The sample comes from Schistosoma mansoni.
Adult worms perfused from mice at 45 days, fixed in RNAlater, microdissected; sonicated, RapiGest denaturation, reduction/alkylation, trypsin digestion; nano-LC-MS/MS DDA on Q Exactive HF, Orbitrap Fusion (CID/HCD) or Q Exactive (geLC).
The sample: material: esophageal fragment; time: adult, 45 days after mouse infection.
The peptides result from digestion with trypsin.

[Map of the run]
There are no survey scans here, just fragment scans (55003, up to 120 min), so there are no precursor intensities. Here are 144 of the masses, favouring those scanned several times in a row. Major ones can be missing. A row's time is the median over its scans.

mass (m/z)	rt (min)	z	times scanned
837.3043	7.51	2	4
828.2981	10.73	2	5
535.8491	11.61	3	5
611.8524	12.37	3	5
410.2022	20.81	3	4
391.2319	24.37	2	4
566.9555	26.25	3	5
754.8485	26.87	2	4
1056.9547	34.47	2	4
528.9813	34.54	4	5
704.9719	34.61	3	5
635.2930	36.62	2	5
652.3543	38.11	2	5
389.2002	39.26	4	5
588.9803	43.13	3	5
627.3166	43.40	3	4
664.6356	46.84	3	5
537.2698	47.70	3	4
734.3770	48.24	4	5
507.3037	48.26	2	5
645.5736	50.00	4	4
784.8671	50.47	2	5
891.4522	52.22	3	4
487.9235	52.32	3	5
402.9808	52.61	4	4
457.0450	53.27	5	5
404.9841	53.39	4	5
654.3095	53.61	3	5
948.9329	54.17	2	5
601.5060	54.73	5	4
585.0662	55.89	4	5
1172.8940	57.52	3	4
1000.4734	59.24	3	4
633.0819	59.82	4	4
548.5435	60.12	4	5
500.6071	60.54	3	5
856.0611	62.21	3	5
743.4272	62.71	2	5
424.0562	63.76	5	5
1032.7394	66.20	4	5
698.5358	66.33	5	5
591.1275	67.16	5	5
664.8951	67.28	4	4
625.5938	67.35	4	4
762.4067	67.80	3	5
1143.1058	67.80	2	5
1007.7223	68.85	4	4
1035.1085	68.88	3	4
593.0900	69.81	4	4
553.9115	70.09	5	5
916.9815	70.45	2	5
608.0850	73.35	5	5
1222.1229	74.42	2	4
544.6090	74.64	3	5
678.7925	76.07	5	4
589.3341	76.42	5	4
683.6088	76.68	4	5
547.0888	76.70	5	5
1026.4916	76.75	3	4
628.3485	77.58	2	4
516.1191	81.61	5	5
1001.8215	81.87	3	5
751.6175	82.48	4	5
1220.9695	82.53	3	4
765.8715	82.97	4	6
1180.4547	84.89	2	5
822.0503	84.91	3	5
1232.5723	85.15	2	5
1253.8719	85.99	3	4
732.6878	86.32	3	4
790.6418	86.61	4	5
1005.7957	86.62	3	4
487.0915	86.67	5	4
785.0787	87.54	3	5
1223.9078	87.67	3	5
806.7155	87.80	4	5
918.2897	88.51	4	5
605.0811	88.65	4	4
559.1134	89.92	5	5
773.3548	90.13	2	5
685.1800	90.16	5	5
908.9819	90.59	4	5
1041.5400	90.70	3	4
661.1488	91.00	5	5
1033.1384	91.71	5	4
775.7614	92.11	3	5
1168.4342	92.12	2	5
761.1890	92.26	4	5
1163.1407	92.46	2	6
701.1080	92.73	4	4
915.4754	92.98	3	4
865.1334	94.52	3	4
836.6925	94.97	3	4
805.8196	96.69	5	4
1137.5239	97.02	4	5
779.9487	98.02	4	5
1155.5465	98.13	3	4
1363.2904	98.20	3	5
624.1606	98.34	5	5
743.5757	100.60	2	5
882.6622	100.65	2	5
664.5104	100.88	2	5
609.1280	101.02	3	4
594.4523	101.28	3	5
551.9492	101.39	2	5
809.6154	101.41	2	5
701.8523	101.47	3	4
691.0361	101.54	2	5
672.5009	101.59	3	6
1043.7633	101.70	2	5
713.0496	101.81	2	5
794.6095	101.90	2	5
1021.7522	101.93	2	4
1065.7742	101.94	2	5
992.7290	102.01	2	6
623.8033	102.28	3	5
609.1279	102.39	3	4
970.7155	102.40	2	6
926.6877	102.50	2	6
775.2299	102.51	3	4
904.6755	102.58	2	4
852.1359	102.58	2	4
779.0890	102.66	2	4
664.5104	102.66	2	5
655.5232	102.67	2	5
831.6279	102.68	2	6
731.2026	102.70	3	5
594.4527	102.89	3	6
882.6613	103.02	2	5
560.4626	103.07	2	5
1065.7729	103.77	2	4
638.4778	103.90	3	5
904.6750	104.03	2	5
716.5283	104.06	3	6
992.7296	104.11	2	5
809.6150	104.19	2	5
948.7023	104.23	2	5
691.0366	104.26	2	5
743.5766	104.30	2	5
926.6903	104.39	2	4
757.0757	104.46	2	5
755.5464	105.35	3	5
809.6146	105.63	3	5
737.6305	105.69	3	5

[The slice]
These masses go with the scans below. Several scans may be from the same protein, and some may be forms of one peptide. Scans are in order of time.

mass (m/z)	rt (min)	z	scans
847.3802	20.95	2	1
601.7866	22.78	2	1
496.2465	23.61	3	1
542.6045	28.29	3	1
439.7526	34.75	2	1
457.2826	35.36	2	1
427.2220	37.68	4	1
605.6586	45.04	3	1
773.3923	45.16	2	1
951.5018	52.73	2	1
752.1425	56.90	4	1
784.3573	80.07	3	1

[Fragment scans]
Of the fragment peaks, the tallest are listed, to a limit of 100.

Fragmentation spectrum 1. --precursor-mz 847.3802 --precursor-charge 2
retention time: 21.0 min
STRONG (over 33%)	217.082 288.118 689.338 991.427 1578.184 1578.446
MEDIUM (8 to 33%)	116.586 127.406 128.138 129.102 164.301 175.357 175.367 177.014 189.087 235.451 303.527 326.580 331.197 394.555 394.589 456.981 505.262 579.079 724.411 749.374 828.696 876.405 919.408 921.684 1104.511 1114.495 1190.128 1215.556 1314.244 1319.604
Top hit: SEASSQIDENQSSSPK (prob. 0.99)
Peak labels: 129.102 [y1-H2O], 189.087 [a2], 217.082 [b2], 288.118 [b3], 331.197 [y3], 505.262 [y5], 876.405 [y8], 991.427 [y9], 1104.511 [y10], 1215.556 [y11-NH3], 1319.604 [y12]

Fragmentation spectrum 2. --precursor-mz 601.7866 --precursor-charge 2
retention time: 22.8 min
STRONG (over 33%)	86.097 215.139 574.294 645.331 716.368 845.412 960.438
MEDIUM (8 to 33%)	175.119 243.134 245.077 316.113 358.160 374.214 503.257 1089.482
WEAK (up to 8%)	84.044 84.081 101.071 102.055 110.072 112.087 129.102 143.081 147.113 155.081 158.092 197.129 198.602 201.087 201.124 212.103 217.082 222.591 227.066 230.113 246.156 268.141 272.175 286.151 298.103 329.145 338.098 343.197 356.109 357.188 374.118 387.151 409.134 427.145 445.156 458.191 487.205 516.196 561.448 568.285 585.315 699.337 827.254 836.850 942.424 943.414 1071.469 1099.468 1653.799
Top hit: IEDEAAAEQAR (prob. 0.99)
Peak labels: 84.044 [Imm-E-H2O], 86.097 [Imm-L/I], 101.071 [Imm-Q], 102.055 [Imm-E], 112.087 [Imm-R-NH3], 143.081 [internal-AA], 158.092 [y1-NH3], 175.119 [y1], 201.087 [internal-EA], 215.139 [a2], 217.082 [internal-ED-CO], 227.066 [internal-ED-H2O], 243.134 [b2], 245.077 [internal-ED], 246.156 [y2], 298.103 [internal-DEA-H2O], 316.113 [internal-DEA], 329.145 [internal-AEQ], 356.109 [internal-EDE-H2O], 357.188 [y3-NH3], 358.160 [b3], 374.118 [internal-EDE], 374.214 [y3], 387.151 [internal-DEAA], 445.156 [internal-EDEA], 487.205 [b4], 503.257 [y4], 574.294 [y5], 645.331 [y6], 699.337 [y7-NH3], 716.368 [y7], 845.412 [y8], 942.424 [y9-H2O], 943.414 [y9-NH3], 960.438 [y9], 1071.469 [y10-H2O], 1089.482 [y10]

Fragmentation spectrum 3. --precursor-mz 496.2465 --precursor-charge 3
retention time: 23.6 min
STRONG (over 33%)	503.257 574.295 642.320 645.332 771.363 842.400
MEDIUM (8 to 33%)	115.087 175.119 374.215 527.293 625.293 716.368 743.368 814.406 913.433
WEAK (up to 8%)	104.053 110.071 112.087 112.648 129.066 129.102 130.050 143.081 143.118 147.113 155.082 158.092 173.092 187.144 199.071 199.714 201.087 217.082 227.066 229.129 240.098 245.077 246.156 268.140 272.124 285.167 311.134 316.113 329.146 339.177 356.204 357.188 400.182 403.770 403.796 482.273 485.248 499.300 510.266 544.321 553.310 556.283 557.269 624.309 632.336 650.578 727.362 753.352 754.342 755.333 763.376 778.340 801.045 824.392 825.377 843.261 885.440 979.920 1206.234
Against scan 2, the neutral mass is about 284.16 Da heavier. Shared peaks include that scan's y1, y2, y3, y4, y5, y6 and y7. Moved by the same mass: that scan's b2 to 527.293 (b4 here), b3 to 642.320 (b5 here), b4 to 771.363 (b6 here).
Top hit: QRIEDEAAAEQAR (prob. 0.99)
Peak labels: 112.087 [Imm-R-NH3], 115.087 [internal-AA-CO], 143.081 [internal-AA], 158.092 [y1-NH3], 173.092 [internal-EA-CO], 175.119 [y1], 201.087 [internal-EA], 217.082 [internal-ED-CO], 227.066 [internal-ED-H2O], 229.129 [y2-NH3], 245.077 [internal-ED], 246.156 [y2], 268.140 [b2-NH3], 272.124 [internal-EAA], 285.167 [b2], 311.134 [internal-AEQ-H2O], 316.113 [internal-DEA], 329.146 [internal-AEQ], 356.204 [y3-H2O], 357.188 [y3-NH3], 374.215 [y3], 400.182 [internal-AAEQ], 485.248 [y4-H2O], 499.300 [a4], 503.257 [y4], 510.266 [b4-NH3], 527.293 [b4], 556.283 [y5-H2O], 574.295 [y5], 624.309 [b5-H2O], 625.293 [b5-NH3], 642.320 [b5], 645.332 [y6], 716.368 [y7], 743.368 [a6], 753.352 [b6-H2O], 754.342 [b6-NH3], 771.363 [b6], 814.406 [a7], 824.392 [b7-H2O], 825.377 [b7-NH3], 842.400 [b7], 885.440 [a8], 913.433 [b8]

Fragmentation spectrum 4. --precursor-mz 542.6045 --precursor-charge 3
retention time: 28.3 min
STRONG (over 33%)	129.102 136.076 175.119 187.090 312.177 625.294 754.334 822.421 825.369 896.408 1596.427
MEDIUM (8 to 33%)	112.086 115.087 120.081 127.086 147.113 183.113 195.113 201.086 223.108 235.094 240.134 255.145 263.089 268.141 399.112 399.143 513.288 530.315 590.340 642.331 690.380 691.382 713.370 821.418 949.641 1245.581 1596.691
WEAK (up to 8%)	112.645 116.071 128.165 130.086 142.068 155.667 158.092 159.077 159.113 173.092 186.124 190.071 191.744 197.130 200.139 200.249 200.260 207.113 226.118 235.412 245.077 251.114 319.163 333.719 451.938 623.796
Top hit: (pyro)-QRIEDEAAAEQARR (prob. 0.99)
Peak labels: 112.086 [Imm-R-NH3], 158.092 [y1-NH3], 175.119 [y1], 251.114 [b2-NH3], 268.141 [b2], 513.288 [y4-NH3], 530.315 [y4], 625.294 [b5], 642.331 [y5-NH3], 713.370 [y6-NH3], 754.334 [b6], 825.369 [b7], 896.408 [b8], 1245.581 [y11]

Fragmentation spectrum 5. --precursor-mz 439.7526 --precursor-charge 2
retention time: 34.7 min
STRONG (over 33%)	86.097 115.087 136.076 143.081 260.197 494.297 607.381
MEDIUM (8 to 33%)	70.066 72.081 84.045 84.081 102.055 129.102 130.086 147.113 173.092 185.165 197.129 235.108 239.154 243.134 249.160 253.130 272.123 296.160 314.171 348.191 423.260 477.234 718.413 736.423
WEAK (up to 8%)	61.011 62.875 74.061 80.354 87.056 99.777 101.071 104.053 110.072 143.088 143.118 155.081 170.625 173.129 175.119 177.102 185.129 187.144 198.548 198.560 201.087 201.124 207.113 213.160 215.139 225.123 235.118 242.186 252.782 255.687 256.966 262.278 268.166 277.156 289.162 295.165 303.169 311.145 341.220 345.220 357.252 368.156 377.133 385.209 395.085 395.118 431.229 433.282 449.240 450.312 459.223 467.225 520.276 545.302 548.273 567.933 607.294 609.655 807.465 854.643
Top hit: AAEIAYIK (prob. 0.99)
Peak labels: 84.045 [Imm-E-H2O], 84.081 [Imm-K-NH3], 86.097 [Imm-L/I], 102.055 [Imm-E], 115.087 [a2], 129.102 [y1-H2O], 130.086 [y1-NH3], 136.076 [Imm-Y], 143.081 [b2], 147.113 [y1], 173.092 [internal-AE-CO], 185.129 [internal-IA], 201.087 [internal-AE], 207.113 [internal-AY-CO], 215.139 [internal-EI-CO], 225.123 [internal-EI-H2O], 235.108 [internal-AY], 242.186 [y2-H2O], 243.134 [internal-EI], 249.160 [internal-YI-CO], 260.197 [y2], 272.123 [b3], 277.156 [internal-YI], 296.160 [internal-AEI-H2O], 314.171 [internal-AEI], 348.191 [internal-IAY], 385.209 [b4], 423.260 [y3], 477.234 [internal-EIAY], 494.297 [y4], 607.381 [y5], 718.413 [y6-H2O], 736.423 [y6], 807.465 [y7]

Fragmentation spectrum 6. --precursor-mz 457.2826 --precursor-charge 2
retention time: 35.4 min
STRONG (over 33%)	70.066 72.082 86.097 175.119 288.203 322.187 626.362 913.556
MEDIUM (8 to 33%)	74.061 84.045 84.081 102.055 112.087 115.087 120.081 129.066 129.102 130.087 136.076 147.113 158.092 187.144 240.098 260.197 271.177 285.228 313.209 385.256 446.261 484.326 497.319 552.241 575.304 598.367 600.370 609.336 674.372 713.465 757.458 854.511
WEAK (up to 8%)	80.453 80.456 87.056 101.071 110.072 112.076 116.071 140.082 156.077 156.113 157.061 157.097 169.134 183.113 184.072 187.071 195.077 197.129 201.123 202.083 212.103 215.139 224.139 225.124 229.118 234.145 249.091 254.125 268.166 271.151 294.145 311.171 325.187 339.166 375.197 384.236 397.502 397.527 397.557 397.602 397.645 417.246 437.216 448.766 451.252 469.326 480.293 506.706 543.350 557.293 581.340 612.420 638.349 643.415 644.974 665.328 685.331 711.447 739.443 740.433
Top hit: RNLLEIR (prob. 0.99)
Peak labels: 84.045 [Imm-E-H2O], 86.097 [Imm-L/I], 87.056 [Imm-N], 102.055 [Imm-E], 112.087 [Imm-R-NH3], 158.092 [y1-NH3], 175.119 [y1], 254.125 [b2-NH3], 271.151 [b2], 271.177 [y2-NH3], 288.203 [y2], 313.209 [y5-H2O 2+], 384.236 [b3], 417.246 [y3], 448.766 [parent-NH3 2+], 469.326 [a4], 480.293 [b4-NH3], 497.319 [b4], 598.367 [a5], 609.336 [b5-NH3], 626.362 [b5], 643.415 [y5], 711.447 [a6], 739.443 [b6], 740.433 [y6-NH3], 757.458 [y6], 913.556 [parent]
Further peaks fit a co-eluting peptide: TLVDNDTKVPLR, 3+, precursor 457.59. Ions: 215.139 [b2], 385.256 [y3], 484.326 [y4], 612.420 [y5], 713.465 [y6]

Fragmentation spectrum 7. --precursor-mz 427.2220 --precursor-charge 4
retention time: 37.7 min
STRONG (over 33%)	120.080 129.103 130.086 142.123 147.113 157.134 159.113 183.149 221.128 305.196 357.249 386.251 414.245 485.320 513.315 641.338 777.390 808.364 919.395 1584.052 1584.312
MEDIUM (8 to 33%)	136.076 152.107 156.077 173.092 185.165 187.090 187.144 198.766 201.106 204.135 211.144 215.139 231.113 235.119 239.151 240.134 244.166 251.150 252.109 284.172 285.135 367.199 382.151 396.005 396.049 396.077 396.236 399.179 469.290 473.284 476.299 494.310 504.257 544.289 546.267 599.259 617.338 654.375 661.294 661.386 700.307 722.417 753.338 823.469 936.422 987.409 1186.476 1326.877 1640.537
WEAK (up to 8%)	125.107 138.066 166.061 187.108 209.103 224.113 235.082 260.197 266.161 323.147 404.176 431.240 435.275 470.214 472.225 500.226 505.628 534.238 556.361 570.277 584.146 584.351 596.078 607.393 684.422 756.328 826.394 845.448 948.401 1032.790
Top hit: VRGTVASVQFDDFHK (prob. 0.99)
Peak labels: 120.080 [b2-NH3 2+], 129.103 [y1-H2O], 130.086 [y1-NH3], 147.113 [y1], 239.151 [b2-NH3], 266.161 [y2-H2O], 284.172 [y2], 386.251 [a4], 396.236 [b4-H2O], 414.245 [b4], 431.240 [y3], 485.320 [a5], 513.315 [b5], 546.267 [y4], 556.361 [a6], 584.351 [b6], 661.294 [y5], 808.364 [y6], 919.395 [y7-NH3], 936.422 [y7]
Further peaks fit a co-eluting peptide: VPM(ox)MMKEEVLHYGK, 4+, precursor 427.71. Ions: 204.135 [y2], 367.199 [y3], 504.257 [y4], 617.338 [y5], 845.448 [y7]

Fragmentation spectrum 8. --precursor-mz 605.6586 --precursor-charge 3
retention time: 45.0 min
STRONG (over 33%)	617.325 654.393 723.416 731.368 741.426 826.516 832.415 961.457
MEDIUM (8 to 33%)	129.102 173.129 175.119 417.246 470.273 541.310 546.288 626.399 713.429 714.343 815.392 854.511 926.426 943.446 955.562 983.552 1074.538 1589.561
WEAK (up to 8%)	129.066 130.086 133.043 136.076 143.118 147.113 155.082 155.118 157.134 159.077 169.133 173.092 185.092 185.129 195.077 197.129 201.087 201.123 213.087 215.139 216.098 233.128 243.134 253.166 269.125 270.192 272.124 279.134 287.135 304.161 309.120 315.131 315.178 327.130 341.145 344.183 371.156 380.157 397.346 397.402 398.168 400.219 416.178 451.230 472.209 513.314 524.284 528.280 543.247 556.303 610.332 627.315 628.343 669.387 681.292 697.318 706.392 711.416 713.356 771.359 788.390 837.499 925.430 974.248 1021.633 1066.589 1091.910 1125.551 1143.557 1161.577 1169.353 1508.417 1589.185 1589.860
Top hit: LRAEALSIETNAELER (prob. 0.99)
Peak labels: 157.134 [internal-AL-CO], 173.092 [internal-AE-CO], 173.129 [internal-LS-CO], 175.119 [y1], 185.129 [internal-AL], 201.087 [internal-AE], 201.123 [internal-LS], 215.139 [internal-IE-CO], 216.098 [internal-TN], 243.134 [internal-IE], 253.166 [b2-NH3], 270.192 [b2], 272.124 [internal-AEA], 287.135 [y2-NH3], 304.161 [y2], 315.131 [internal-NAE], 344.183 [internal-IET], 400.219 [y3-NH3], 416.178 [internal-ETNA], 417.246 [y3], 470.273 [b4], 513.314 [a5], 524.284 [b5-NH3], 528.280 [y4-H2O], 541.310 [b5], 546.288 [y4], 617.325 [y5], 626.399 [a6], 654.393 [b6], 713.356 [y6-H2O], 713.429 [a7], 714.343 [y6-NH3], 723.416 [b7-H2O], 731.368 [y6], 741.426 [b7], 815.392 [y7-NH3], 826.516 [a8], 832.415 [y7], 854.511 [b8], 943.446 [y8-H2O], 955.562 [a9], 961.457 [y8], 983.552 [b9], 1066.589 [b10-H2O], 1074.538 [y9], 1143.557 [y10-H2O], 1161.577 [y10]

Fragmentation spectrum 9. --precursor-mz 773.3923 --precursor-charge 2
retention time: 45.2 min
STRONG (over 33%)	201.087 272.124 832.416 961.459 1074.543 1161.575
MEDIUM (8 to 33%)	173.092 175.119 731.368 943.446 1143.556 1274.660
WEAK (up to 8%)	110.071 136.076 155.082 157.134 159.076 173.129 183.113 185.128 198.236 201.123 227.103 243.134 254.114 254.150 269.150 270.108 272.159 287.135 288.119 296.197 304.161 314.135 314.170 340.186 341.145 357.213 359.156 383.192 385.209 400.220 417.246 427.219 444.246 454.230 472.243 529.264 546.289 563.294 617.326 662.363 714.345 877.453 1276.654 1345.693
Against scan 8, this peptide measures about 269.18 Da lighter. Recurring here: scan 8's y3, y4, y5, y6, y7, y8, y9 and y10. Shifted by that mass: scan 8's b4 to 201.087 (b2 here), b5 to 272.124 (b3 here), b6 to 385.209 (b4 here), b7 to 472.243 (b5 here).
Top hit: AEALSIETNAELER (prob. 0.99)
Peak labels: 157.134 [internal-AL-CO], 173.092 [a2], 173.129 [internal-LS-CO], 175.119 [y1], 183.113 [internal-LS-H2O], 185.128 [internal-AL], 201.087 [b2], 201.123 [internal-LS], 243.134 [internal-IE], 254.114 [b3-H2O], 254.150 [internal-ALS-H2O], 272.124 [b3], 272.159 [internal-ALS], 287.135 [y2-NH3], 304.161 [y2], 314.170 [internal-EAL], 357.213 [a4], 385.209 [b4], 400.220 [y3-NH3], 417.246 [y3], 444.246 [a5], 454.230 [b5-H2O], 472.243 [b5], 529.264 [y4-NH3], 546.289 [y4], 617.326 [y5], 714.345 [y6-NH3], 731.368 [y6], 832.416 [y7], 943.446 [y8-H2O], 961.459 [y8], 1074.543 [y9], 1143.556 [y10-H2O], 1161.575 [y10], 1274.660 [y11], 1345.693 [y12]

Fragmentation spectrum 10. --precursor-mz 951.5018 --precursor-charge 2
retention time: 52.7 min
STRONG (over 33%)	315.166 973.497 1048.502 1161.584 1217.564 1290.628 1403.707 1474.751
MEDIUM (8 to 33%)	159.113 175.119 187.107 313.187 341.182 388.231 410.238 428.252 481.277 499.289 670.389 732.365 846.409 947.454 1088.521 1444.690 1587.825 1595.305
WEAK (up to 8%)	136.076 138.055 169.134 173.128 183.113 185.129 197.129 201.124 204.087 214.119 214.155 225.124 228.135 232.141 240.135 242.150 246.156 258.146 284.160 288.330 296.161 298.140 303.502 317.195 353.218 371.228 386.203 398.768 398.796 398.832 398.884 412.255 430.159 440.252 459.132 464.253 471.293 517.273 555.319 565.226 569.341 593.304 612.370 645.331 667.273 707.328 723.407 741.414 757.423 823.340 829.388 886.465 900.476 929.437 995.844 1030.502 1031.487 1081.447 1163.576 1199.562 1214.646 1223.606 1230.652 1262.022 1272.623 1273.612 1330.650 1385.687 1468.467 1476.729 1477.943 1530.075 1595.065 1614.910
Top hit: SVQLAIEITTNSQEAAAR (prob. 0.99)
Peak labels: 159.113 [a2], 175.119 [y1], 185.129 [internal-LA], 187.107 [b2], 214.119 [internal-AAA], 214.155 [internal-QL-CO], 228.135 [internal-VQ], 242.150 [internal-QL], 246.156 [y2], 298.140 [b3-NH3], 313.187 [internal-QLA], 315.166 [b3], 317.195 [y3], 388.231 [y4], 410.238 [b4-H2O], 412.255 [internal-VQLA], 428.252 [b4], 471.293 [a5], 481.277 [b5-H2O], 499.289 [b5], 517.273 [y5], 612.370 [b6], 645.331 [y6], 723.407 [b7-H2O], 732.365 [y7], 741.414 [b7], 829.388 [y8-NH3], 846.409 [y8], 929.437 [y9-H2O], 947.454 [y9], 1048.502 [y10], 1161.584 [y11], 1272.623 [y12-H2O], 1273.612 [y12-NH3], 1290.628 [y12], 1403.707 [y13], 1474.751 [y14], 1587.825 [y15]

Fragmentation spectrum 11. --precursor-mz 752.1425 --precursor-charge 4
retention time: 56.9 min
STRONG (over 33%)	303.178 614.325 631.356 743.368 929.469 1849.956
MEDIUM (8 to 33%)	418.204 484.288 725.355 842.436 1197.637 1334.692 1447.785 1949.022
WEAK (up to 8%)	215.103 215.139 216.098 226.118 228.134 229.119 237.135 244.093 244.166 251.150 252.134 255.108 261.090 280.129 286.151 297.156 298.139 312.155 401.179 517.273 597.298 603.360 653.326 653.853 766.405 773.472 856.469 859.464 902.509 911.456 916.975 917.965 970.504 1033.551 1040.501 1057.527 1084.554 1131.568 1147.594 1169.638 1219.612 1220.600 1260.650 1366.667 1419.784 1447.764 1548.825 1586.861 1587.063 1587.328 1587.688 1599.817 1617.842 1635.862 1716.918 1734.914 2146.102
Top hit: DRLVFPQNNLHITSVDVQSVEPVDQR (prob. 0.99)
Peak labels: 215.103 [internal-VD], 215.139 [internal-IT], 216.098 [internal-QS], 226.118 [internal-PQ], 228.134 [internal-NL], 229.119 [internal-VE], 244.093 [internal-DQ], 251.150 [internal-LH], 255.108 [b2-NH3], 286.151 [y2-NH3], 303.178 [y2], 312.155 [internal-PVD], 401.179 [y3-NH3], 418.204 [y3], 484.288 [b4], 517.273 [y4], 597.298 [y5-NH3], 603.360 [a5], 614.325 [y5], 631.356 [b5], 725.355 [y6-H2O], 743.368 [y6], 766.405 [b13-NH3 2+], 842.436 [y7], 856.469 [b7], 911.456 [y8-H2O], 916.975 [b16-NH3 2+], 929.469 [y8], 970.504 [b8], 1040.501 [y9-NH3], 1057.527 [y9], 1084.554 [b9], 1169.638 [a10], 1197.637 [b10], 1334.692 [b11], 1419.784 [a12], 1447.785 [b12], 1548.825 [b13], 1617.842 [b14-H2O], 1635.862 [b14], 1716.918 [b15-H2O], 1734.914 [b15], 1849.956 [b16], 1949.022 [b17], 2146.102 [b19-H2O]

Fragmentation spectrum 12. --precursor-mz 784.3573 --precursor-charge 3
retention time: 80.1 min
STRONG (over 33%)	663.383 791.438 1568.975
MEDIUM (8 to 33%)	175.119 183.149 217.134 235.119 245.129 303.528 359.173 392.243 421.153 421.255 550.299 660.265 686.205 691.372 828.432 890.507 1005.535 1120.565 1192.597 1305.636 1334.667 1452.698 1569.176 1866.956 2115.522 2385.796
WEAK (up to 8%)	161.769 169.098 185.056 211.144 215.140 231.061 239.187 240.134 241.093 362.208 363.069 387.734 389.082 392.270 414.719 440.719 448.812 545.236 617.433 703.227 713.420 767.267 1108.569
Top hit: no peptide assigned
Part of the spectrum fits: DDNGNWVPFNADDVQLEFVR, 3+, precursor 784.03. Ions: 175.119 [y1], 231.061 [b2], 421.255 [y3], 550.299 [y4], 663.383 [y5], 791.438 [y6], 890.507 [y7], 1005.535 [y8], 1120.565 [y9], 1305.636 [y11]

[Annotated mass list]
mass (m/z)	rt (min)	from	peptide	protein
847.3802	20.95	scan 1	SEASSQIDENQSSSPK	Endoplasmin (Q9NHY5)
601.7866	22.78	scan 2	IEDEAAAEQAR	Major vault protein (A0A5K4F4G0)
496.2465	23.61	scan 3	QRIEDEAAAEQAR	Major vault protein (A0A5K4F4G0)
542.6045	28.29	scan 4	(pyro)-QRIEDEAAAEQARR	Major vault protein (A0A5K4F4G0)
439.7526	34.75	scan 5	AAEIAYIK	Major vault protein (A0A5K4F4G0)
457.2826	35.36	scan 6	RNLLEIR	Major vault protein (A0A5K4F4G0)
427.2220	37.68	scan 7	VRGTVASVQFDDFHK	Major vault protein (A0A5K4F4G0)
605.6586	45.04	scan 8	LRAEALSIETNAELER	Major vault protein (A0A5K4F4G0)
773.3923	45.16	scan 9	AEALSIETNAELER	Major vault protein (A0A5K4F4G0)
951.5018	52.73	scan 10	SVQLAIEITTNSQEAAAR	Major vault protein (A0A5K4F4G0)
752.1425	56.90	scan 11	DRLVFPQNNLHITSVDVQSVEPVDQR	Major vault protein (A0A5K4F4G0)
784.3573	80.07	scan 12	unlabelled	-

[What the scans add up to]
- Scans 2, 3, 4, 5, 6, 7, 8, 9, 10 and 11: 10 peptides of Major vault protein (A0A5K4F4G0). These scans cover residues 588-602, 623-648, 656-673, 690-709, 745-760 and 766-773 of its 870 residues.